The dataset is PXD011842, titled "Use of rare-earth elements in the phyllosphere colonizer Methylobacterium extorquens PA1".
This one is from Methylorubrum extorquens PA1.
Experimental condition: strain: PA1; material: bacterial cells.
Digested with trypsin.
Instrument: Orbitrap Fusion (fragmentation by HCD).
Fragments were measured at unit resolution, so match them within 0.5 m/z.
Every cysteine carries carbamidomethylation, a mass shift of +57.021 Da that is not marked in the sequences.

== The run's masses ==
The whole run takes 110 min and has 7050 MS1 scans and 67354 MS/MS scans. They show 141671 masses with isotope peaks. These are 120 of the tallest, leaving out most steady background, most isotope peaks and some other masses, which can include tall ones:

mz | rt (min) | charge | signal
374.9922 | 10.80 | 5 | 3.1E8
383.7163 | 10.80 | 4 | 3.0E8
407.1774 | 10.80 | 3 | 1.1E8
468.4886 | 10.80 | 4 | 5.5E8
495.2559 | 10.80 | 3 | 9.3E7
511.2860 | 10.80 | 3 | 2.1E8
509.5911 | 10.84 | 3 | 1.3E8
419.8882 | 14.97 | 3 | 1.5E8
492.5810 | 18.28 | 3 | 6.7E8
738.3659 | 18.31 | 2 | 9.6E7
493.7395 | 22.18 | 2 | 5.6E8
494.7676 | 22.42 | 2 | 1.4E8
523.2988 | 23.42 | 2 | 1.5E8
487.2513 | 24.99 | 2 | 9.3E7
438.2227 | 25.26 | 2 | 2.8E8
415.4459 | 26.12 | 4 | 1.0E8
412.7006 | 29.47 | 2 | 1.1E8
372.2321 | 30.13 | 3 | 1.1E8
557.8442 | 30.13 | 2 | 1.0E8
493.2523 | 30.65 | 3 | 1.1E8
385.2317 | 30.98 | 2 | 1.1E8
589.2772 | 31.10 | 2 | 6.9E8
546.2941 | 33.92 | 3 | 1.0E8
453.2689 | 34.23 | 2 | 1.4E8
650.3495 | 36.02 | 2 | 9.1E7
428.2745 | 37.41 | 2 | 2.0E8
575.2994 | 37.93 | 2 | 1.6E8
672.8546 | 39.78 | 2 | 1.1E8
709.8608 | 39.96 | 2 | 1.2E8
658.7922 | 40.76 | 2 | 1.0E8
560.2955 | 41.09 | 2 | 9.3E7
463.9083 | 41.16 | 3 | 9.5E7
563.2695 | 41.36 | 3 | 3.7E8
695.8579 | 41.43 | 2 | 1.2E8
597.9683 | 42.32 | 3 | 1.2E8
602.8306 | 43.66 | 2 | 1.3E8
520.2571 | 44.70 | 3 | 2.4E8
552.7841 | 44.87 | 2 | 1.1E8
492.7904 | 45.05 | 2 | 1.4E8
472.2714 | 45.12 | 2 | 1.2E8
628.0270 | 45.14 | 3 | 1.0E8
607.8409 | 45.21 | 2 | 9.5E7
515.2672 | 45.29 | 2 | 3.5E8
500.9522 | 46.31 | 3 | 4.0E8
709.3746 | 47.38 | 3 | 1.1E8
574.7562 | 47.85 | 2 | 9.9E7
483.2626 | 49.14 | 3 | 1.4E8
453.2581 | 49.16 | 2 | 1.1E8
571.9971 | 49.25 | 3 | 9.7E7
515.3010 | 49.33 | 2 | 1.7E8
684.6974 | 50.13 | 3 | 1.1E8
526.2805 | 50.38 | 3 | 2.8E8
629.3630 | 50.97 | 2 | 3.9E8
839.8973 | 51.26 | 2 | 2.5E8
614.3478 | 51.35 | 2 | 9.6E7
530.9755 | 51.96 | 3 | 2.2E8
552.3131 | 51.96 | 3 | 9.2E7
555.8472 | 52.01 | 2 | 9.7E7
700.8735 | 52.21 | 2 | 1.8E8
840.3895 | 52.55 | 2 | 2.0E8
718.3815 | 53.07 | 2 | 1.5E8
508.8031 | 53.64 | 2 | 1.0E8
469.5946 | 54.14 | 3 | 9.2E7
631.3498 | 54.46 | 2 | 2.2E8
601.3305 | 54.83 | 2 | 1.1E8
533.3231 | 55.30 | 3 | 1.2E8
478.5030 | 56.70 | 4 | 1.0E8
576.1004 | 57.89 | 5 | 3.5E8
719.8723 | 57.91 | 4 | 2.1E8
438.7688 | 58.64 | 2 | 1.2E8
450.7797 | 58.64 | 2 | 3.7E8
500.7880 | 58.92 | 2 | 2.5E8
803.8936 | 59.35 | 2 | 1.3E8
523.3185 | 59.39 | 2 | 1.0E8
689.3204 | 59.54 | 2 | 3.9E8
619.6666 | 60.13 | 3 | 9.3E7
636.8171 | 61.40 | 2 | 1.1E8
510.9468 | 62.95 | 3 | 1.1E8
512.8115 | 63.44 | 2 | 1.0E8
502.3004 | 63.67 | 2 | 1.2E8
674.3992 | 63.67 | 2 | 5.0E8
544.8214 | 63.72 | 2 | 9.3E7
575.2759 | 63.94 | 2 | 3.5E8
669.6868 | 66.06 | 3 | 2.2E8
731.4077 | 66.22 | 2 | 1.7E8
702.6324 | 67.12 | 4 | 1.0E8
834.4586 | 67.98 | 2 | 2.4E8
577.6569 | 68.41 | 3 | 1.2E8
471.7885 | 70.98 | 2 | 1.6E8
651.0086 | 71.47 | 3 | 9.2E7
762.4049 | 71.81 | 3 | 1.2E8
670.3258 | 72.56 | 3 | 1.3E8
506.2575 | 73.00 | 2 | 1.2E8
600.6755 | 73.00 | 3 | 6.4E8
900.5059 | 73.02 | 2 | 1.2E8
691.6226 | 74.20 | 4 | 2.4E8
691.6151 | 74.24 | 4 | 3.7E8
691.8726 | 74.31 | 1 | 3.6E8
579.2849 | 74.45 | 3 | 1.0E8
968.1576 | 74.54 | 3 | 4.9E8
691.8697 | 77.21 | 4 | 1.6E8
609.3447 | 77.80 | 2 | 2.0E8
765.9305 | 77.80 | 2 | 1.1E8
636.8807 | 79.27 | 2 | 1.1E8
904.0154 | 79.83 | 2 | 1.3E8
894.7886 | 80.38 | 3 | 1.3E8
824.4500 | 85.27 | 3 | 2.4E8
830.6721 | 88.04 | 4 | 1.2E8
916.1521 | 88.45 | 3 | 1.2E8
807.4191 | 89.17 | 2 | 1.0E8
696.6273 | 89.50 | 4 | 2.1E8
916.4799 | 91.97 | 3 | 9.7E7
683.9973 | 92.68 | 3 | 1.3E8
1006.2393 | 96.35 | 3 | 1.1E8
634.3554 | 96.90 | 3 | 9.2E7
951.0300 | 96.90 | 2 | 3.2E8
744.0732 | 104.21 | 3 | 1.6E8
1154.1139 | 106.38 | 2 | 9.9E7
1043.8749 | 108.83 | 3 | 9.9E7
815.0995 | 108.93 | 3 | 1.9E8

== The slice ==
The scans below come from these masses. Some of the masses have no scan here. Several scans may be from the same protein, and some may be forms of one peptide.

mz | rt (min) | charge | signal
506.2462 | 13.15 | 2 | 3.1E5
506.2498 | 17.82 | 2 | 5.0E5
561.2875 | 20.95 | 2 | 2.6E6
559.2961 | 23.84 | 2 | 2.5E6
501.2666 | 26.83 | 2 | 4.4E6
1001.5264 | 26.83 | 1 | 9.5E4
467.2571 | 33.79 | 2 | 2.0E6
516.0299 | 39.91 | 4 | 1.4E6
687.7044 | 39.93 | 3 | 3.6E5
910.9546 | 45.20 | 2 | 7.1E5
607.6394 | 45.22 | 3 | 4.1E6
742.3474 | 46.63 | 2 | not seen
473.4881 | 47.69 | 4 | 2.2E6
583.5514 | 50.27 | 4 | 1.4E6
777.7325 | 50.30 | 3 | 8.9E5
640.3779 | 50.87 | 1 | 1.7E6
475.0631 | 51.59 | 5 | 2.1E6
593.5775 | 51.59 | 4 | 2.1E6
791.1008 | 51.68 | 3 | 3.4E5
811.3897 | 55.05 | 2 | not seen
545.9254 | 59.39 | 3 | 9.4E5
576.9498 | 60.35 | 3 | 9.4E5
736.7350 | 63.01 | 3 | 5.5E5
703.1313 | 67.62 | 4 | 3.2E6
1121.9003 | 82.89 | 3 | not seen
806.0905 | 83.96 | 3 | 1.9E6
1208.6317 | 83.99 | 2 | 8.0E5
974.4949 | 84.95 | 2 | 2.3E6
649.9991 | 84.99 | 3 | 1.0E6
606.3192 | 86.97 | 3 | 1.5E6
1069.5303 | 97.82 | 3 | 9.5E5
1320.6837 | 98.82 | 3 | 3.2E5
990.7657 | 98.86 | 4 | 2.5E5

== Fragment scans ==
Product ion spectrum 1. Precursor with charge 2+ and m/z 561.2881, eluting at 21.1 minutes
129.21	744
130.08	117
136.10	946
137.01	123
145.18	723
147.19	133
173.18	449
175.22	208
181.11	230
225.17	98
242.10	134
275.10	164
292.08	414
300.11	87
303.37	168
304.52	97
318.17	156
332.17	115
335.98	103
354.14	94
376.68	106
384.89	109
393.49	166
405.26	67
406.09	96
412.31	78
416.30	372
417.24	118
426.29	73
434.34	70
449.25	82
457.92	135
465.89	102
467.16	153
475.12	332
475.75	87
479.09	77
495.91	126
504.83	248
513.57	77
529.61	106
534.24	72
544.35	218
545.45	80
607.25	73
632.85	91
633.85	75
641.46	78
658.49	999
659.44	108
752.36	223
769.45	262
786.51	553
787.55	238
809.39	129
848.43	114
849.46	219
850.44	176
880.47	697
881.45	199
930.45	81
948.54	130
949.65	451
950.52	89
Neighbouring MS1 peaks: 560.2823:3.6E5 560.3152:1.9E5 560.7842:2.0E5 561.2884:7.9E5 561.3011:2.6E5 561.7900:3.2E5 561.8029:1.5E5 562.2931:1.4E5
Marked peaks: y1 175.22, y2 303.37, y3 416.30, y4 544.35, y5 658.49, y6 786.51, y7 949.65, b2 173.18, y5-NH3 641.46, y6-NH3 769.45, b3-H2O 318.17, b8-NH3 930.45, a2 145.18, immonium Y 136.10, y3 isotope 417.24, y4 isotope 545.45, y5 isotope 659.44, y6 isotope 787.55, y7 isotope 950.52
Putative IDs:
* TAYQNQLQR - very strong, 99%
From: Parvulin-like PPIase (BK022_21035, A0A1S1NWS7, Methylorubrum extorquens)

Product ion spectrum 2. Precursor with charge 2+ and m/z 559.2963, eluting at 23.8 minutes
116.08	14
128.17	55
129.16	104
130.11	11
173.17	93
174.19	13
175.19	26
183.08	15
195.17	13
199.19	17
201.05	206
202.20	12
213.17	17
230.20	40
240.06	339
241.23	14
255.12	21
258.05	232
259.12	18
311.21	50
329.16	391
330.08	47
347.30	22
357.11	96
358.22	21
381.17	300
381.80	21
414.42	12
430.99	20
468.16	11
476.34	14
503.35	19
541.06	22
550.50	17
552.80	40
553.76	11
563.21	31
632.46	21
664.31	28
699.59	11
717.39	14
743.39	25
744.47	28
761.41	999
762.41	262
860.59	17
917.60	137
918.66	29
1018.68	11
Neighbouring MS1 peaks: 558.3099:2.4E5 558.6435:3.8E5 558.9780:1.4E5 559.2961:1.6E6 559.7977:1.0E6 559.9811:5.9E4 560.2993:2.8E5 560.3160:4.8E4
Marked peaks: y1 175.19, y3 347.30, y5 563.21, y6 664.31, y7 761.41, y7++ 381.17, y9 917.60, b2 201.05, b3 258.05, b4 357.11, y7-NH3 744.47, b3-H2O 240.06, a2 173.17, a3 230.20, a4 or y3-H2O 329.16, b4 isotope 358.22, y7 isotope 762.41, y9 isotope 918.66
Putative IDs:
* VTGVPTSEATR - very strong, 99%
From: Ribose-5-phosphate isomerase A (rpiA, A9W537, Methylorubrum extorquens)

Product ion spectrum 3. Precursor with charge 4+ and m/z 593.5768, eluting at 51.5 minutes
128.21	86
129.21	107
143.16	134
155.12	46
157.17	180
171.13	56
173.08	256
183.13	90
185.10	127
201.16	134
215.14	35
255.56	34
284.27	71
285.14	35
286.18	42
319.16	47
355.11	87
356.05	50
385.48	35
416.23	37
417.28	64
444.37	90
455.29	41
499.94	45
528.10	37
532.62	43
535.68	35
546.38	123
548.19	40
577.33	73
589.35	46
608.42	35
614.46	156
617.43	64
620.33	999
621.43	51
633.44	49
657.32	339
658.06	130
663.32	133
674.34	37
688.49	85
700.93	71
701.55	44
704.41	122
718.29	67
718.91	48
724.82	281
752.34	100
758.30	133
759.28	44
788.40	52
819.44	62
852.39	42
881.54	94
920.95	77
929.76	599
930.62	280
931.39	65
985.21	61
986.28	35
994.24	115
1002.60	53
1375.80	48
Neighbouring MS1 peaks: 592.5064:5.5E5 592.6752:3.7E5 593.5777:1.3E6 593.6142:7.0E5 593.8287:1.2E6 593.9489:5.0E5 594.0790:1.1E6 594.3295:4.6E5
Marked peaks: y3 416.23, y6 788.40, y7++ 444.37, y11 1375.80, y11++ 688.49, y14++ 852.39, y16++ 929.76, y16+++ 620.33, y17++ 994.24, y17+++ 663.32, y19+++ 724.82, y20+++ 758.30, b2 201.16, y1-H2O 129.21, y2-NH3 286.18, y17-H2O+++ 657.32, b2-H2O 183.13, a2 173.08, y12++ or y20-H2O+++ 752.34
Putative IDs:
* VTAIEPGTVKPFDEVKDEIRK - very strong, 99%
From: Parvulin-like PPIase (BK022_21035, A0A1S1NWS7, Methylorubrum extorquens)

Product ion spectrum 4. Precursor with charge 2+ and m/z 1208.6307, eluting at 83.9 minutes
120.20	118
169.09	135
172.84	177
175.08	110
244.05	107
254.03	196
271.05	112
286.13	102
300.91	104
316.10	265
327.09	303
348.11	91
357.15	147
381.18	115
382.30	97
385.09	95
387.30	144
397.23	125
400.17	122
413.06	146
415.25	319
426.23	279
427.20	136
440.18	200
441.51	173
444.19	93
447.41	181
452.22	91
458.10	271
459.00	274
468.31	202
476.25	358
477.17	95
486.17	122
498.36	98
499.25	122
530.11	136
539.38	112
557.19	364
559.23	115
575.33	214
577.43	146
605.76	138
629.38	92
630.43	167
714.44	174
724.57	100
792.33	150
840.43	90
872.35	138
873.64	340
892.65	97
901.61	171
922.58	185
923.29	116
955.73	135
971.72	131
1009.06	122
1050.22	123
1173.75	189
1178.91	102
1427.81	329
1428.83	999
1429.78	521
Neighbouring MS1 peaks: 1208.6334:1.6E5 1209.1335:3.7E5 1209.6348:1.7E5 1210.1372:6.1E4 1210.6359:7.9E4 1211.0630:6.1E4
Marked peaks: y1 175.08, y4 476.25, y8 873.64, y14 1427.81, y14++ 714.44, b5 444.19, b15 1428.83, b5-H2O 426.23, b6-H2O 557.19, b9-H2O 872.35, a3 244.05, b6 or y5 575.33, immonium F 120.20, y4 isotope 477.17, b15 isotope 1429.78
Putative IDs:
* VTAATMPAFVPGTPSDGQLVTSLR - strong, 90%
From: Parvulin-like PPIase (BK022_21035, A0A1S1NWS7, Methylorubrum extorquens)

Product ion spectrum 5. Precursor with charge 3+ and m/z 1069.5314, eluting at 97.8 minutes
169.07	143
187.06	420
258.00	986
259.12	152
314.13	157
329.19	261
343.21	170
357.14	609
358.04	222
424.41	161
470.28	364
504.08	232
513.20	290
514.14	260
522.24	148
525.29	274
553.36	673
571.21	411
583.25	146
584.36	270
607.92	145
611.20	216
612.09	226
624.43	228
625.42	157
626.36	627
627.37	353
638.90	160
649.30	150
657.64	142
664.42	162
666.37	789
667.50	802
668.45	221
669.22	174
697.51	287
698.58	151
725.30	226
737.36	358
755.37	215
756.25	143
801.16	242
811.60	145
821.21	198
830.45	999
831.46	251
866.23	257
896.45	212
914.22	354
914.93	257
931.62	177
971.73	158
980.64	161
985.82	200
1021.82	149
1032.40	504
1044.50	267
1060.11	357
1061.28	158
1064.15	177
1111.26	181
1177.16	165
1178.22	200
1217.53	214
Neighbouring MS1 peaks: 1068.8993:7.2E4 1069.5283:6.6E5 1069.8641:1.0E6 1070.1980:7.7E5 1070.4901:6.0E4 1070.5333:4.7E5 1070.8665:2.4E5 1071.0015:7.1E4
Marked peaks: y4 504.08, y5 667.50, y6 830.45, y8 1032.40, y16++ 914.22, y22++ 1178.22, b2 187.06, b3 258.00, b4 357.14, b5 470.28, b6 571.21, b8 755.37, y5-H2O 649.30, b2-H2O 169.07, b6-H2O 553.36, b7-H2O 666.37, b8-H2O 737.36, a4 329.19, b20++ or y7 931.62, y5 isotope 668.45, y6 isotope 831.46
Putative IDs:
* DAAVLTLAPSAAGEIPAPTDEALTTYYENNK - strong, 90%
From: Parvulin-like PPIase (BK022_21035, A0A1S1NWS7, Methylorubrum extorquens)

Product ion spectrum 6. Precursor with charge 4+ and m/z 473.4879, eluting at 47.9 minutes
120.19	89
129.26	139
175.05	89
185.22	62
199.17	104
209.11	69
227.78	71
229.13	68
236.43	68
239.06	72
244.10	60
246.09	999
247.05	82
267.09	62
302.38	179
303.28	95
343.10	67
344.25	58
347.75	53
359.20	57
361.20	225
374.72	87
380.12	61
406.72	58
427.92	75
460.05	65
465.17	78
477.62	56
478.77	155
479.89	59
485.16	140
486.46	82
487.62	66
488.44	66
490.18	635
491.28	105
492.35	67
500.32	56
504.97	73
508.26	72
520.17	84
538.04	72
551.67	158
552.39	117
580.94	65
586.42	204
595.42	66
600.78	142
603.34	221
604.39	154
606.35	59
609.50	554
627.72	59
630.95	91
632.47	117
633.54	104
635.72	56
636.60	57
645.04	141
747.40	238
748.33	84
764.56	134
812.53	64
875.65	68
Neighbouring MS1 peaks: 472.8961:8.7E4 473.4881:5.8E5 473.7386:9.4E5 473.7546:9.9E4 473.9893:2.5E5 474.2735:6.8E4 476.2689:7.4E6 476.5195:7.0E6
Marked peaks: y1 175.05, y2 246.09, y3 361.20, y4 490.18, y5 603.34, y5++ 302.38, b5 485.16, b6 632.47, b7 747.40, b10++ 551.67, b11++ 609.50, b12++ 645.04, y2-NH3 229.13, b9-H2O++ 478.77, immonium F 120.19, y4 isotope 491.28, b7 isotope 748.33
Putative IDs:
* VRDGGFDKVQDAIEDAR - very strong, 99%
From: Parvulin-like PPIase (BK022_21035, A0A1S1NWS7, Methylorubrum extorquens)

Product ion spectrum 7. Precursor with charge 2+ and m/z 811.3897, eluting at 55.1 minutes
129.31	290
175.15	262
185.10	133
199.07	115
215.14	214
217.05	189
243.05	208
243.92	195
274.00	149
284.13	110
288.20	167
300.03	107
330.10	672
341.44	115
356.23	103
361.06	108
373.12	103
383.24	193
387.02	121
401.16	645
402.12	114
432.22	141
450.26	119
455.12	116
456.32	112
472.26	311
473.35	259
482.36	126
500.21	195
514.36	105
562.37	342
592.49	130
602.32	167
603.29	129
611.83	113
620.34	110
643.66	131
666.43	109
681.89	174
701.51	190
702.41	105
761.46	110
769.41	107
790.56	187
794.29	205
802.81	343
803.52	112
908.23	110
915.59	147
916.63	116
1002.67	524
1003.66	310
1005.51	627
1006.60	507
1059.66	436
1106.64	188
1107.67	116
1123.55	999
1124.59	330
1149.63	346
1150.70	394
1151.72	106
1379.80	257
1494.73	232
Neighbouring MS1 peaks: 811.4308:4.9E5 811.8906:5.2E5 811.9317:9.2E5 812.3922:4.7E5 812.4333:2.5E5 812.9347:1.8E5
Marked peaks: y1 175.15, y3 361.06, y4 432.22, y7 761.46, y8 908.23, y9 1005.51, y10 1106.64, y13 1379.80, b2 243.05, b3 330.10, b4 387.02, y5-NH3 514.36, a2 215.14, precursor-H2O++ 802.81, y9 isotope 1006.60, y10 isotope 1107.67
Putative IDs:
* IESGETPFETVAADR - very strong, 99%
From: Parvulin-like PPIase (BK022_21035, A0A1S1NWS7, Methylorubrum extorquens)

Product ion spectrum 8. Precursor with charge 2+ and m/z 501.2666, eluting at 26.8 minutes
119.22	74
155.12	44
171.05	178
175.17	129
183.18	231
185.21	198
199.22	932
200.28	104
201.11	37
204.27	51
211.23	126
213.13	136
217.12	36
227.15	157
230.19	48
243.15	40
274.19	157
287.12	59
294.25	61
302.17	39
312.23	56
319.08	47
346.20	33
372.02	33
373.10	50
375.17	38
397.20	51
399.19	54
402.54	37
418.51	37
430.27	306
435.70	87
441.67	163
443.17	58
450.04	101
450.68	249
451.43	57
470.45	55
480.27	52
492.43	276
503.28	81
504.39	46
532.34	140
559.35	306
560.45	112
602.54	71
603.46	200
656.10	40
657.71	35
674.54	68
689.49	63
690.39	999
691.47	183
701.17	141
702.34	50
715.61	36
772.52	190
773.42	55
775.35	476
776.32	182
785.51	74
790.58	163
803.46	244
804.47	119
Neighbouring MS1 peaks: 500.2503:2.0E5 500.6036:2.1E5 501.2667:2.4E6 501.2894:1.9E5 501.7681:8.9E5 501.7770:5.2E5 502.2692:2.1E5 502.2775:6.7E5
Marked peaks: y1 175.17, y2 274.19, y4 532.34, y5 603.46, y5++ 302.17, y6 690.39, y7 803.46, b2 199.22, b3 312.23, b4 399.19, b5 470.45, y7-H2O 785.51, b3-H2O 294.25, a2 171.05, precursor-H2O++ 492.43, y6 isotope 691.47, y7 isotope 804.47
Putative IDs:
* TPISAEEVR - very strong, 99%
From: Parvulin-like PPIase (BK022_21035, A0A1S1NWS7, Methylorubrum extorquens)

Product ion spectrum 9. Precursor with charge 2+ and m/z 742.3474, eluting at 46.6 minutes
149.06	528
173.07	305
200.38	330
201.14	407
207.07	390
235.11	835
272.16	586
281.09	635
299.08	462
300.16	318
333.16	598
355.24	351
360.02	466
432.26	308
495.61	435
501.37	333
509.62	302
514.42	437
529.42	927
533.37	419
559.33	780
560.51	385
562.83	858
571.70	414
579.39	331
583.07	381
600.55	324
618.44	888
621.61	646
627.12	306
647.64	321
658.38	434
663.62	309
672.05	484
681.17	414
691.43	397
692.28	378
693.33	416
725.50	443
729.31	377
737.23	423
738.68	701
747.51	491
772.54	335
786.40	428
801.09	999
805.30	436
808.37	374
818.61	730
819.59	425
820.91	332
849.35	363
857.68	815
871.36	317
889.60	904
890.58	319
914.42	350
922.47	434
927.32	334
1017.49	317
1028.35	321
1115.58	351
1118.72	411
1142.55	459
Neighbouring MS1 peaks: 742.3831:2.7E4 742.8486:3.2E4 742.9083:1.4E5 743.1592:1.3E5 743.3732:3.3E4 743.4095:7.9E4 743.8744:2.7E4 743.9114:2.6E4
Marked peaks: y3 333.16, y4 432.26, y6 618.44, y7 747.51, y8 818.61, y9 889.60, y10 1017.49, y10++ 509.62, y11 1118.72, b2 235.11, y8 isotope 819.59, y9 isotope 890.58
Putative IDs:
* AYMTQAAEDAVSAR - very strong, 99%
From: protein O-GlcNAc transferase (BK022_02445, A0A1S1P9V9, Methylorubrum extorquens)

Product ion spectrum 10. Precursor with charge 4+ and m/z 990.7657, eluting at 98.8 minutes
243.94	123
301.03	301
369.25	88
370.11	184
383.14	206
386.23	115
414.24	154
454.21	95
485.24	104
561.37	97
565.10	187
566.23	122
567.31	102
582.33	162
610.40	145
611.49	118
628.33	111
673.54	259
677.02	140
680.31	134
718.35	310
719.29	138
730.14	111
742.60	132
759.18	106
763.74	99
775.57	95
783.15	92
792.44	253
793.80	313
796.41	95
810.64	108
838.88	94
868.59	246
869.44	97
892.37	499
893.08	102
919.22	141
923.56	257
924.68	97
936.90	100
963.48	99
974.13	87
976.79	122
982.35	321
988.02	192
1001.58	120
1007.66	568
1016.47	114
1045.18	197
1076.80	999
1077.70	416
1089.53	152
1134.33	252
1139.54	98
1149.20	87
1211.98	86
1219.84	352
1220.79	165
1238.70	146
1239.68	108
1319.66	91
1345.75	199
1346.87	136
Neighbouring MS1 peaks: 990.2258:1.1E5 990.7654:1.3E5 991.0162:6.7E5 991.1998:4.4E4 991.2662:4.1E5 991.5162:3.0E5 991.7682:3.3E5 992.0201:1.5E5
Marked peaks: y5 561.37, y7 775.57, y12 1345.75, y12++ 673.54, y13++ 730.14, y17++ 892.37, y21++ 1076.80, y21+++ 718.35, y22++ 1134.33, y24++ 1219.84, y26++ 1319.66, y30+++ 1007.66, y31+++ 1045.18, b2 243.94, b3 301.03, b4 414.24, b6 628.33, b22++ 1089.53, b6-H2O 610.40, b9-H2O 923.56, a4 386.23, b9-H2O isotope 924.68, y12 isotope 1346.87
Putative IDs:
* DQGLTLLSIPAVDAQGNDPSGQPVAGIPDKETTLPAAFR - strong, 90%
From: Parvulin-like PPIase (BK022_21035, A0A1S1NWS7, Methylorubrum extorquens)

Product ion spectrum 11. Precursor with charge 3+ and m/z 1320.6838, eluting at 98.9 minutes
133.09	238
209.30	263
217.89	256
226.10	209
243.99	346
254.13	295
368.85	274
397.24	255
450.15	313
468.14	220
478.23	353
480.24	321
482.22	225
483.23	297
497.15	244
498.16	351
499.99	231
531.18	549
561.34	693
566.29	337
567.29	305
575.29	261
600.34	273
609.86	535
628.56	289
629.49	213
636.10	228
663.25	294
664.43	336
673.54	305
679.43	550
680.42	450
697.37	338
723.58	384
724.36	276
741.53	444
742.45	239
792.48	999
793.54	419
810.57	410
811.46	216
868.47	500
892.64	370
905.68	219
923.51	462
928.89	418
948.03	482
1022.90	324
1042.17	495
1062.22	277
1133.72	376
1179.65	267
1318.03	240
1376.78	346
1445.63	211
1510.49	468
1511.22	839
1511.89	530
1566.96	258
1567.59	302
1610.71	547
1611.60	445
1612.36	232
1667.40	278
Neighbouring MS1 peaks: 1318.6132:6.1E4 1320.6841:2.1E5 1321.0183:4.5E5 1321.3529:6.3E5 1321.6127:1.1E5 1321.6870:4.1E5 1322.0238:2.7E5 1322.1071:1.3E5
The same neutral mass as scan 10, in a different charge state and at about the same time. The peaks in common include that scan's b2, b6, y5 and y12++.
Marked peaks: y5 561.34, y10 1133.72, y12++ 673.54, y27++ 1376.78, y30++ 1510.49, y31++ 1566.96, y32++ 1610.71, b2 243.99, b6 628.56, b7 741.53, b2-H2O 226.10, b4-NH3 397.24, b8-H2O 810.57, a6 600.34, b7 isotope 742.45, b8-H2O isotope 811.46
Putative IDs:
* DQGLTLLSIPAVDAQGNDPSGQPVAGIPDKETTLPAAFR - strong, 90%
From: Parvulin-like PPIase (BK022_21035, A0A1S1NWS7, Methylorubrum extorquens)

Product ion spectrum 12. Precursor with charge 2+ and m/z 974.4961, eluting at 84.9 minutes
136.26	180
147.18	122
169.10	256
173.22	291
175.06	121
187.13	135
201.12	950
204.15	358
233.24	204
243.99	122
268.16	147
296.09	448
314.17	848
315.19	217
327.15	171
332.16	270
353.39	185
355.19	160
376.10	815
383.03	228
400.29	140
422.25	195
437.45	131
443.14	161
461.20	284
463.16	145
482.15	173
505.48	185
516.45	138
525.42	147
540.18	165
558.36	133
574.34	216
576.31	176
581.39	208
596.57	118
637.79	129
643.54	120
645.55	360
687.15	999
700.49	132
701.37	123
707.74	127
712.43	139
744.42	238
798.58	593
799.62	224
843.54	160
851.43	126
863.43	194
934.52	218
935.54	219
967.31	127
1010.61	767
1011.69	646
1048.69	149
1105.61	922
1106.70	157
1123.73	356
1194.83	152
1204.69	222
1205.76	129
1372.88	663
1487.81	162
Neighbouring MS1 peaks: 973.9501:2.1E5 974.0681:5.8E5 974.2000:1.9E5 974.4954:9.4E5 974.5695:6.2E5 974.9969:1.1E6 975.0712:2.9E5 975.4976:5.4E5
Marked peaks: y1 147.18, y2 204.15, y3 332.16, y5 574.34, y6 645.55, y8 863.43, y9 934.52, y10 1048.69, y11 1105.61, y12 1204.69, y14 1372.88, y14++ 687.15, b2 201.12, b3 314.17, b5 576.31, b7 744.42, b8 843.54, y2-NH3 187.13, b3-H2O 296.09, b5-H2O 558.36, a2 173.22, y4 or b4 461.20, y15 or b15 1487.81, y11 isotope 1106.70, y12 isotope 1205.76
Putative IDs:
* AELFDPAVGNAAFALEQGK - very strong, 99%
From: Parvulin-like PPIase (BK022_21035, A0A1S1NWS7, Methylorubrum extorquens)

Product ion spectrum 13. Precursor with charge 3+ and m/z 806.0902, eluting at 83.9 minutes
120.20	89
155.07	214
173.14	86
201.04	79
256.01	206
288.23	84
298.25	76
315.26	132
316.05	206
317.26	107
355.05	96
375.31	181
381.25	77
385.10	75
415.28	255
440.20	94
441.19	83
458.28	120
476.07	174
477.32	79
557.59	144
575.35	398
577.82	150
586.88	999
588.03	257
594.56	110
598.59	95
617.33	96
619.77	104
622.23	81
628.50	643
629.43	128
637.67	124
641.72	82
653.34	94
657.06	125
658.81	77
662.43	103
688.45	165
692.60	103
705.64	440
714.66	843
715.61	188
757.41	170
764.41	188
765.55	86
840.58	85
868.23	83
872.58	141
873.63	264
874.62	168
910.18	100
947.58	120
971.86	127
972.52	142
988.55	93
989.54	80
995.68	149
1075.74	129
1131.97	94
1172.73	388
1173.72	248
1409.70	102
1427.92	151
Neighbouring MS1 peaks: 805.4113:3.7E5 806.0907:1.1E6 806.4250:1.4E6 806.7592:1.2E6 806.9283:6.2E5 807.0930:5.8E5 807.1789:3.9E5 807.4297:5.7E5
The same neutral mass as scan 4, at another charge and at about the same time. Shared peaks include scan 4's y8, y14 and y14++.
Marked peaks: y2 288.23, y3 375.31, y6 688.45, y8 873.63, y9 988.55, y10 1075.74, y11 1172.73, y11++ 586.88, y12++ 637.67, y14 1427.92, y14++ 714.66, b2 201.04, y4-H2O 458.28, y12-H2O++ 628.50, y13-H2O++ 657.06, b14-H2O++ 662.43, a2 173.14, a4 315.26, b6 or y5 575.35, y14-H2O++ or b15-H2O++ 705.64, immonium F 120.20, y8 isotope 874.62, y11 isotope 1173.72
Putative IDs:
* VTAATMPAFVPGTPSDGQLVTSLR - very strong, 99%
From: Parvulin-like PPIase (BK022_21035, A0A1S1NWS7, Methylorubrum extorquens)

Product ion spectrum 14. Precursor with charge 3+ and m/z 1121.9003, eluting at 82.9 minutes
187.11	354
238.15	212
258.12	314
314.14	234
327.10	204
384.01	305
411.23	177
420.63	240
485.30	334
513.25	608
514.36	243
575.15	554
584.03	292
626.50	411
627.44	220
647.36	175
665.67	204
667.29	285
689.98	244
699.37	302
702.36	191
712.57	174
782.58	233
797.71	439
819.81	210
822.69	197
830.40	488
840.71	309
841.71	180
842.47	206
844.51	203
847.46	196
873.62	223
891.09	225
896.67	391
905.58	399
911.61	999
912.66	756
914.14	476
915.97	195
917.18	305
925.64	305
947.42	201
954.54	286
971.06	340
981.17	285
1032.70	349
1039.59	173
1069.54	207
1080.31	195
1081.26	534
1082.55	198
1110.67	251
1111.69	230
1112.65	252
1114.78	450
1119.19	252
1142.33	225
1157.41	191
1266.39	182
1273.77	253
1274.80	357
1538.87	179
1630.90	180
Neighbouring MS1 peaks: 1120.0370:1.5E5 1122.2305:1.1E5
Marked peaks: y5 667.29, y6 830.40, y8 1032.70, y16++ 914.14, b5 513.25, b6 626.50, b6++ 314.14, b8 840.71, b9 911.61, b12++ 584.03, b15++ 712.57, b8-H2O 822.69, b24-H2O++ 1157.41, b5 isotope 514.36, b6 isotope 627.44, b8 isotope 841.71
Putative IDs:
* RDAAVLTLAPSAAGEIPAPTDEALTTYYENNK with an M+1 precursor - strong, 90%
From: Parvulin-like PPIase (BK022_21035, A0A1S1NWS7, Methylorubrum extorquens)

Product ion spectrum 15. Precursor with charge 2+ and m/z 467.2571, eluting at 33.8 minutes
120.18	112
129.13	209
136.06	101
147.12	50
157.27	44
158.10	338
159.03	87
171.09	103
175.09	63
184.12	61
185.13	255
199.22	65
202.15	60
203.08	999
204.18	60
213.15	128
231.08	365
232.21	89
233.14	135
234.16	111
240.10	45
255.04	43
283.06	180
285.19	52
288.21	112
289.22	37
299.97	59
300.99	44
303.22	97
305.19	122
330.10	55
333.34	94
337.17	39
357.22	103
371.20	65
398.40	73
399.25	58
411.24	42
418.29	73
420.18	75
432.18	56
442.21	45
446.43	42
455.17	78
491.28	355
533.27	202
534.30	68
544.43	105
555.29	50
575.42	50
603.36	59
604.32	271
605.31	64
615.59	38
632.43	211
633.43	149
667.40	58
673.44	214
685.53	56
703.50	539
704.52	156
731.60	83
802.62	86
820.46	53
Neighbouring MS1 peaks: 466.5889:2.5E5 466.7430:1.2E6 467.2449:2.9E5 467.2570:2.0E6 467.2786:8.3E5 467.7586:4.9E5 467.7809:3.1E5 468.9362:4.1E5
Marked peaks: y1 147.12, y2 234.16, y3 305.19, y4 420.18, y5 491.28, y6 604.32, y7 703.50, y8 802.62, b2 231.08, b3 330.10, y1-H2O 129.13, y3-NH3 288.21, b2-H2O 213.15, a2 203.08, y6 isotope 605.31, y7 isotope 704.52
Putative IDs:
* MVVIADASK - very strong, 99%
From: Ribose-5-phosphate isomerase A (rpiA, A9W537, Methylorubrum extorquens)

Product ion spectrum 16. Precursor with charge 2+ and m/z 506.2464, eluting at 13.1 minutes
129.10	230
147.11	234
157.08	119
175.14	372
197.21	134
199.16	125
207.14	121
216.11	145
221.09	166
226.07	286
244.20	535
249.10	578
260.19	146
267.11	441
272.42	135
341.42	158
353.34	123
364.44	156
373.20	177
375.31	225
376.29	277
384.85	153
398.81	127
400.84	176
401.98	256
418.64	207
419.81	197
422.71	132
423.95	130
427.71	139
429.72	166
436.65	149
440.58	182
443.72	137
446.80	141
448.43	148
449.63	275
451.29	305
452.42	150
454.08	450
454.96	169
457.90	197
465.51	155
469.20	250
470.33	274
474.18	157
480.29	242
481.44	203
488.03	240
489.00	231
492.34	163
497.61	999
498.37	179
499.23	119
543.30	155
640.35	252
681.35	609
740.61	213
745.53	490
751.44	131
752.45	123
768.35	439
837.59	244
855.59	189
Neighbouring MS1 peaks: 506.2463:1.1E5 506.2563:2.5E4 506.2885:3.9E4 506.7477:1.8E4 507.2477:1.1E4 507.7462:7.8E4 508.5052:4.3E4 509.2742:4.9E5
Marked peaks: y1 175.14, y5 543.30, y7 768.35, y7++ 384.85, b3 244.20, b5 469.20, b9 837.59, y1-H2O 157.08, b3-H2O 226.07, b5-H2O 451.29, a3 216.11, y2 or y5++ 272.42, precursor-H2O++ 497.61
Putative IDs:
* DGAPQAEAPR - strong, 95%
From: Lipoprotein (TK0001_4436, A0A2N9AUU2, Methylorubrum extorquens)

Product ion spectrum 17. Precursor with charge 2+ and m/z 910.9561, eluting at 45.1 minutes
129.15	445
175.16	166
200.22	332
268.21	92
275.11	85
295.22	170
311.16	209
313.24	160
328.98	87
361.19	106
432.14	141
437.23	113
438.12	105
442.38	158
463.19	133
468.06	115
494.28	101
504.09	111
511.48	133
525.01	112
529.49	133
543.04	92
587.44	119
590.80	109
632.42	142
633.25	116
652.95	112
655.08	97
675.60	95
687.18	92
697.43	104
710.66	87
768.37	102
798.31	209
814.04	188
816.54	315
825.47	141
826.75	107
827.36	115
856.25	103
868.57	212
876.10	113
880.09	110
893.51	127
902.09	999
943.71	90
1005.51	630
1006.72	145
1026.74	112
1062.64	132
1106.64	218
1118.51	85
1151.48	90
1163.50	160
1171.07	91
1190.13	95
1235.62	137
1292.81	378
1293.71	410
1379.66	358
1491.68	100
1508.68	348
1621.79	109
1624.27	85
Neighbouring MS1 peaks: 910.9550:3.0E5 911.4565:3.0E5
Compared with scan 7, this peptide measures about 199.13 Da heavier. Shared peaks include scan 7's y1, y3, y4, y9, y10 and y13. Shifted by that mass: that scan's b2 to 442.38 (b4 here), b3 to 529.49 (b5 here).
Marked peaks: y1 175.16, y3 361.19, y4 432.14, y6 632.42, y9 1005.51, y10 1106.64, y11 1235.62, y12 1292.81, y13 1379.66, y14 1508.68, y15 1621.79, b2 200.22, b3 313.24, b4 442.38, b5 529.49, b8 816.54, y14-NH3 1491.68, b3-H2O 295.22, b5-H2O 511.48, b7-H2O 697.43, precursor-H2O++ 902.09
Putative IDs:
* AKIESGETPFETVAADR - very strong, 99%
From: Parvulin-like PPIase (BK022_21035, A0A1S1NWS7, Methylorubrum extorquens)

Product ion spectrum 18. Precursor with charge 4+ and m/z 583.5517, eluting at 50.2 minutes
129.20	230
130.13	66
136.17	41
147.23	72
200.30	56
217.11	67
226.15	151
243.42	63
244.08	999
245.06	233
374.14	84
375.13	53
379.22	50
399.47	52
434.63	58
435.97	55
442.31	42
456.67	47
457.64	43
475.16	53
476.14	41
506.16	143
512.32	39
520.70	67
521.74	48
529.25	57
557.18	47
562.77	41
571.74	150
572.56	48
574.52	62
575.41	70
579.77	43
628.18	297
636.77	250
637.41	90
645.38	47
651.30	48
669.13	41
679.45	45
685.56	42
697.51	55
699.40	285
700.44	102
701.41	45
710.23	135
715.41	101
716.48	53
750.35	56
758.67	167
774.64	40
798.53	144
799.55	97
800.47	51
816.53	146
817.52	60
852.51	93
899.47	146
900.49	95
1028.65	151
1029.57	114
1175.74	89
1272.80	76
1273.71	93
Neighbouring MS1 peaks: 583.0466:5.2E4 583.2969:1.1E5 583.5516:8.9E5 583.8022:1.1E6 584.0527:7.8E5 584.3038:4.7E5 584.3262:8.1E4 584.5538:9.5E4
Compared with scan 17, the neutral mass is about 510.28 Da heavier. Shared peaks include that scan's b2, b4 and b8. Shifted by that mass: scan 17's y1 to 685.56 (y6 here).
Marked peaks: y1 147.23, y2 244.08, y6 685.56, y11++ 571.74, y13++ 710.23, y14++ 758.67, y14+++ 506.16, b2 200.30, b4 442.31, b7 715.41, b8 816.53, y1-H2O 129.20, y2-H2O 226.15, b8-H2O 798.53, y12++ or b12-H2O++ 636.77, b7 isotope 716.48, b8 isotope 817.52
Putative IDs:
* AKIESGETPFETVAADRGLDPK - very strong, 99%
From: Parvulin-like PPIase (BK022_21035, A0A1S1NWS7, Methylorubrum extorquens)

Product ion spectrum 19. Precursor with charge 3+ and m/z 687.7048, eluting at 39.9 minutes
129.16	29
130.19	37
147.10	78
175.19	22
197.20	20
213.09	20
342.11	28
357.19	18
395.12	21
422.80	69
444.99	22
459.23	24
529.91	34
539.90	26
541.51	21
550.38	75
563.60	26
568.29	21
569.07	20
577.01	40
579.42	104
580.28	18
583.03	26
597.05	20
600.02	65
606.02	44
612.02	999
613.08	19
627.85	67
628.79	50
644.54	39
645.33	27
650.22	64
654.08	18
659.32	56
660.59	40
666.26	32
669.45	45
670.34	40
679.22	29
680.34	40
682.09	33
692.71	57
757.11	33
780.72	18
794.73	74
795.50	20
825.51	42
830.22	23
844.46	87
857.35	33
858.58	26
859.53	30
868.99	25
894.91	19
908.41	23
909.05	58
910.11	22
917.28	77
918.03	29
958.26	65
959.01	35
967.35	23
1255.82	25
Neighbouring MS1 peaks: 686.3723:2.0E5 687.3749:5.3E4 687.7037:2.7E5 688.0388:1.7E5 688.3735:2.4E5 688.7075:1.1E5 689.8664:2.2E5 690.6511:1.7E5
Marked peaks: y1 147.10, y7 844.46, y11++ 627.85, y16++ 917.28, y16+++ 612.02, b6 679.22, y1-H2O 129.16, y10++ or y15+++ 579.42
Putative IDs:
* IDPSHEKPLAEVRDEVVK - very strong, 99%
From: Parvulin-like PPIase (BK022_21035, A0A1S1NWS7, Methylorubrum extorquens)

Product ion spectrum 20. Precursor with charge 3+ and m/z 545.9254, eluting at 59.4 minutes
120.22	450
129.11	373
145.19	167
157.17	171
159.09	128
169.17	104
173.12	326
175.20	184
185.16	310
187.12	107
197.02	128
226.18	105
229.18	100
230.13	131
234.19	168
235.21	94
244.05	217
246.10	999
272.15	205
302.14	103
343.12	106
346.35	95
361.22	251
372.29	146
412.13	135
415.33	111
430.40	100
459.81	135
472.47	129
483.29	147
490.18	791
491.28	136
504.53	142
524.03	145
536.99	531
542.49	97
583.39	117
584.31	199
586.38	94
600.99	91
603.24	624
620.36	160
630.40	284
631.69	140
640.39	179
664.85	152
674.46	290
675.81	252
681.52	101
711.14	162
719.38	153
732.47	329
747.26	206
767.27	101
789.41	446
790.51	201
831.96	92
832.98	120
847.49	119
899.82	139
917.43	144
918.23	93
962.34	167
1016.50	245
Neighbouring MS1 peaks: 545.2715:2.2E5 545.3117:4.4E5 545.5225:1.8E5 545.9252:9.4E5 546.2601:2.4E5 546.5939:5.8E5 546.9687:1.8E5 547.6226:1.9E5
Against scan 6, this peptide measures about 255.17 Da lighter. Shared peaks include scan 6's y1, y2, y3 and y4. Shifted by that mass: scan 6's b5 to 230.13 (b3 here).
Marked peaks: y1 175.20, y2 246.10, y3 361.22, y4 490.18, y6 674.46, y7 789.41, y8 917.43, y9 1016.50, y11++ 630.40, y13++ 732.47, b2 173.12, b3 230.13, b6 620.36, b7 719.38, b8 847.49, y1-H2O 157.17, y2-NH3 229.18, y5 or b6-NH3 603.24, immonium F 120.22, y4 isotope 491.28, y7 isotope 790.51, y8 isotope 918.23
Putative IDs:
* DGGFDKVQDAIEDAR - very strong, 99%
From: Parvulin-like PPIase (BK022_21035, A0A1S1NWS7, Methylorubrum extorquens)

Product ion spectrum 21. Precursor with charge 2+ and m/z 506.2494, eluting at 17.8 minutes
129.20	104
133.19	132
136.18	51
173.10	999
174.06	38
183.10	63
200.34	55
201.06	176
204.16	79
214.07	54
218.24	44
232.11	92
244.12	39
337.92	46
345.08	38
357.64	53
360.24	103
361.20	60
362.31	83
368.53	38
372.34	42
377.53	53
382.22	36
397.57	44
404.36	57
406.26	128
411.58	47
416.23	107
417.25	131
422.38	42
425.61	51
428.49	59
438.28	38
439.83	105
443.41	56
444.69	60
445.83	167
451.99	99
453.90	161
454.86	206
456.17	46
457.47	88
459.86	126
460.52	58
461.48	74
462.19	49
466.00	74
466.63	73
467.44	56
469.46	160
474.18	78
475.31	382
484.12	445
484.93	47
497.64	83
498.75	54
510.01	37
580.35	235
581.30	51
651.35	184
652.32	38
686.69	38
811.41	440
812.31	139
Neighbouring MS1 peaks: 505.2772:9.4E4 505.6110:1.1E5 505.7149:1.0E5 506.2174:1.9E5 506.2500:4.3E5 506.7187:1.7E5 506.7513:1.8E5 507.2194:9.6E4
Marked peaks: y2 218.24, y4 360.24, y5 417.25, y6 580.35, y7 651.35, y8 811.41, y8++ 406.26, b2 201.06, b3 361.20, b6 652.32, y1-H2O 129.20, b2-H2O 183.10, a2 173.10, immonium Y 136.18, y6 isotope 581.30, y8 isotope 812.31
Putative IDs:
* TVCAYGAAAK - very strong, 99%
From: Class I SAM-dependent methyltransferase (KEC54_04235, A0AAX3WH51, Methylorubrum extorquens)

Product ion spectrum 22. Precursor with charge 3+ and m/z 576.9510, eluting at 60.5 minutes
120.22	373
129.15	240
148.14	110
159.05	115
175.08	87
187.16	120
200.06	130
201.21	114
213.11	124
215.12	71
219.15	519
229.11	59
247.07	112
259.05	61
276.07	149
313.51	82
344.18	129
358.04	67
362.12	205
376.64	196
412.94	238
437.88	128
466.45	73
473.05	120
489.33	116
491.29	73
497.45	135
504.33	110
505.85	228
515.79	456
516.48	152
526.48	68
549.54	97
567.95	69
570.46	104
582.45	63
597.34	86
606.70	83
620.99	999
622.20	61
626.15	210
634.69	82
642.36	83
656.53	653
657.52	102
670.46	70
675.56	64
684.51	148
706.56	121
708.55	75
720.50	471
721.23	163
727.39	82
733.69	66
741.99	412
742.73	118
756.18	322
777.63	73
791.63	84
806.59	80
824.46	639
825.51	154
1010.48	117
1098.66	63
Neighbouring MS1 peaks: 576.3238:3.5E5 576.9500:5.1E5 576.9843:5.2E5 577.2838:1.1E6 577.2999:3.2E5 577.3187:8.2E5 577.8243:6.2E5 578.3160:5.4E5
Marked peaks: y1 175.08, y5 489.33, y7 727.39, y8 824.46, y8++ 412.94, y9 1010.48, y9++ 505.85, y10++ 570.46, y11++ 634.69, y12++ 684.51, y13++ 741.99, b2 247.07, b3 362.12, b10++ 620.99, b13++ 721.23, b14++ 777.63, y3-NH3 358.04, b2-H2O 229.11, b3-H2O 344.18, a2 219.15, immonium F 120.22, immonium W 159.05, y8 isotope 825.51
Putative IDs:
* VFDVEEWPTHGGSLR - very strong, 99%
From: Class I SAM-dependent methyltransferase (KEC54_04235, A0AAX3WH51, Methylorubrum extorquens)

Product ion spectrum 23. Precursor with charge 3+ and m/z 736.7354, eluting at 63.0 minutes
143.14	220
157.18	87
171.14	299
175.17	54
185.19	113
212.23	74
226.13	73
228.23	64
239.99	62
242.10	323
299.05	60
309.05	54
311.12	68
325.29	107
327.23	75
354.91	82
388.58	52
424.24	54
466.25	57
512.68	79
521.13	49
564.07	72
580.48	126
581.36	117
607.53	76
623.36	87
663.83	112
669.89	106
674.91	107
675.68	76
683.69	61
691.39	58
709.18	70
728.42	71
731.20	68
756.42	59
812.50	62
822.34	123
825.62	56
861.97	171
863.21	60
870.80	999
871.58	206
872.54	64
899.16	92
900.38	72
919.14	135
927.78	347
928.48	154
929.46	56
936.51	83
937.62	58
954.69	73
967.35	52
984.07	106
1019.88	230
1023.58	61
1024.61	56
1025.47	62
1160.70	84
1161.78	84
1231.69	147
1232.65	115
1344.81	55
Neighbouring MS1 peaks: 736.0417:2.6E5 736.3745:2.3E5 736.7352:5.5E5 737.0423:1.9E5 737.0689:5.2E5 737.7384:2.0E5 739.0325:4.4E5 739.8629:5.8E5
Marked peaks: y1 175.17, y3 466.25, y6 709.18, y8 936.51, y9 1023.58, y10 1160.70, y11 1231.69, y12 1344.81, y16++ 870.80, y17++ 927.78, y18++ 984.07, y19++ 1019.88, b2 171.14, b3 242.10, y1-H2O 157.18, y6-H2O 691.39, y12-H2O++ 663.83, a2 143.14, a4 327.23, y7 or b17++ 822.34, y8 isotope 937.62, y11 isotope 1232.65
Putative IDs:
* AVALNPNLAIAHSNLSGVYQR - very strong, 99%
From: protein O-GlcNAc transferase (BK022_02445, A0A1S1P9V9, Methylorubrum extorquens)

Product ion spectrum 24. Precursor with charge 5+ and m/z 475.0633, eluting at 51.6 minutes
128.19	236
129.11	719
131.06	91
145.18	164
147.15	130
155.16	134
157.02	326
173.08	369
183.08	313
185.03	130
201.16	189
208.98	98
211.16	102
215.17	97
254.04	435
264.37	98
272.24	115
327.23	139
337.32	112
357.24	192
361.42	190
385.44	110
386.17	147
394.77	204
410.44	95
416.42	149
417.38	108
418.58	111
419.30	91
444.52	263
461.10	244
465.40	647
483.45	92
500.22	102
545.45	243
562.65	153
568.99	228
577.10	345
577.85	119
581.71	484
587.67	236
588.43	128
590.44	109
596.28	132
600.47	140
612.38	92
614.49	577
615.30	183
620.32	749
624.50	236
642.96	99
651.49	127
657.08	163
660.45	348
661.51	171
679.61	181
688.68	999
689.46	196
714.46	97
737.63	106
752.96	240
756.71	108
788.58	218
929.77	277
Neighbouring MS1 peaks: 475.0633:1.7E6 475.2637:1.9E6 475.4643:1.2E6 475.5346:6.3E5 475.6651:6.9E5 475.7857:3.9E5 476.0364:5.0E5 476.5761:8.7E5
The same neutral mass as scan 3, at another charge and at about the same time. Shared peaks include scan 3's b2, y3, y6, y7++, y11++, y16++ and y16+++.
Marked peaks: y1 147.15, y3 416.42, y3++ 208.98, y4 545.45, y5 660.45, y6 788.58, y7++ 444.52, y11++ 688.68, y16++ 929.77, y16+++ 620.32, b2 201.16, b3 272.24, y1-H2O 129.11, a2 173.08, b4 or b8++ 385.44, y5 isotope 661.51
Putative IDs:
* VTAIEPGTVKPFDEVKDEIRK - very strong, 99%
From: Parvulin-like PPIase (BK022_21035, A0A1S1NWS7, Methylorubrum extorquens)

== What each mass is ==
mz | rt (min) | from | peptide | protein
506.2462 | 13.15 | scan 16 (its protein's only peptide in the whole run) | DGAPQAEAPR | Lipoprotein (A0A2N9AUU2) (rests on one peptide)
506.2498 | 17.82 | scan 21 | TVCAYGAAAK | Class I SAM-dependent methyltransferase (A0AAX3WH51)
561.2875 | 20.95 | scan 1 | TAYQNQLQR | Parvulin-like PPIase (A0A1S1NWS7)
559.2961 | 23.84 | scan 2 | VTGVPTSEATR | rpiA
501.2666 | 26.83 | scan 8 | TPISAEEVR | Parvulin-like PPIase (A0A1S1NWS7)
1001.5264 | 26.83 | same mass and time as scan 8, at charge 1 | TPISAEEVR | Parvulin-like PPIase (A0A1S1NWS7)
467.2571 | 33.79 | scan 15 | MVVIADASK | rpiA
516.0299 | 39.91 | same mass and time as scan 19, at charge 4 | IDPSHEKPLAEVRDEVVK | Parvulin-like PPIase (A0A1S1NWS7)
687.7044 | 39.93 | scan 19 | IDPSHEKPLAEVRDEVVK | Parvulin-like PPIase (A0A1S1NWS7)
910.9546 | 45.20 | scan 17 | AKIESGETPFETVAADR | Parvulin-like PPIase (A0A1S1NWS7)
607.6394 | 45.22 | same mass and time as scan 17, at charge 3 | AKIESGETPFETVAADR | Parvulin-like PPIase (A0A1S1NWS7)
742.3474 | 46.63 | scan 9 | AYMTQAAEDAVSAR | protein O-GlcNAc transferase (A0A1S1P9V9)
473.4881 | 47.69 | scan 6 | VRDGGFDKVQDAIEDAR | Parvulin-like PPIase (A0A1S1NWS7)
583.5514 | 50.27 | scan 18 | AKIESGETPFETVAADRGLDPK | Parvulin-like PPIase (A0A1S1NWS7)
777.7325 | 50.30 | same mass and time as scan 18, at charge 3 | AKIESGETPFETVAADRGLDPK | Parvulin-like PPIase (A0A1S1NWS7)
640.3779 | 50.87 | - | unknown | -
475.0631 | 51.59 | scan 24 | VTAIEPGTVKPFDEVKDEIRK | Parvulin-like PPIase (A0A1S1NWS7)
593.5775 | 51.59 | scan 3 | VTAIEPGTVKPFDEVKDEIRK | Parvulin-like PPIase (A0A1S1NWS7)
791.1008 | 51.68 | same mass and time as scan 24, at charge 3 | VTAIEPGTVKPFDEVKDEIRK | Parvulin-like PPIase (A0A1S1NWS7)
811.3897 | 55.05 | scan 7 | IESGETPFETVAADR | Parvulin-like PPIase (A0A1S1NWS7)
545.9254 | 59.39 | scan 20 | DGGFDKVQDAIEDAR | Parvulin-like PPIase (A0A1S1NWS7)
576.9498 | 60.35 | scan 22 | VFDVEEWPTHGGSLR | Class I SAM-dependent methyltransferase (A0AAX3WH51)
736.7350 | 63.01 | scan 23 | AVALNPNLAIAHSNLSGVYQR | protein O-GlcNAc transferase (A0A1S1P9V9)
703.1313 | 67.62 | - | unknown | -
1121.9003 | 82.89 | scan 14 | RDAAVLTLAPSAAGEIPAPTDEALTTYYENNK with an M+1 precursor | Parvulin-like PPIase (A0A1S1NWS7)
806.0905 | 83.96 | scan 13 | VTAATMPAFVPGTPSDGQLVTSLR | Parvulin-like PPIase (A0A1S1NWS7)
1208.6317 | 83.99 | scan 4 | VTAATMPAFVPGTPSDGQLVTSLR | Parvulin-like PPIase (A0A1S1NWS7)
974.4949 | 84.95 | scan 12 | AELFDPAVGNAAFALEQGK | Parvulin-like PPIase (A0A1S1NWS7)
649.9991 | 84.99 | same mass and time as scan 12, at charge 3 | AELFDPAVGNAAFALEQGK | Parvulin-like PPIase (A0A1S1NWS7)
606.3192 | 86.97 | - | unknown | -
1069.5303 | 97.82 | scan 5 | DAAVLTLAPSAAGEIPAPTDEALTTYYENNK | Parvulin-like PPIase (A0A1S1NWS7)
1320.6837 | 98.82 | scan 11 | DQGLTLLSIPAVDAQGNDPSGQPVAGIPDKETTLPAAFR | Parvulin-like PPIase (A0A1S1NWS7)
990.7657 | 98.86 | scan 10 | DQGLTLLSIPAVDAQGNDPSGQPVAGIPDKETTLPAAFR | Parvulin-like PPIase (A0A1S1NWS7)

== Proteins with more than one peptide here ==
- Scans 1, 3, 4, 5, 6, 7, 8, 10, 11, 12, 13, 14, 17, 18, 19, 20 and 24: 14 peptides of Parvulin-like PPIase (BK022_21035, A0A1S1NWS7, Methylorubrum extorquens). These scans cover residues 52-69, 193-224, 291-312, 322-340, 356-376, 383-399, 411-449, 474-491 and 575-598 of its 634 residues.
- Scans 2 and 15: 2 peptides of Ribose-5-phosphate isomerase A (rpiA, A9W537, Methylorubrum extorquens). These scans cover residues 49-59 and 115-123 of its 236 residues.
- Scans 9 and 23: 2 peptides of protein O-GlcNAc transferase (BK022_02445, A0A1S1P9V9, Methylorubrum extorquens). These scans cover residues 225-245 and 387-400 of its 717 residues.
- Scans 21 and 22: 2 peptides of Class I SAM-dependent methyltransferase (KEC54_04235, A0AAX3WH51, Methylorubrum extorquens). These scans cover residues 239-253 and 314-323 of its 409 residues.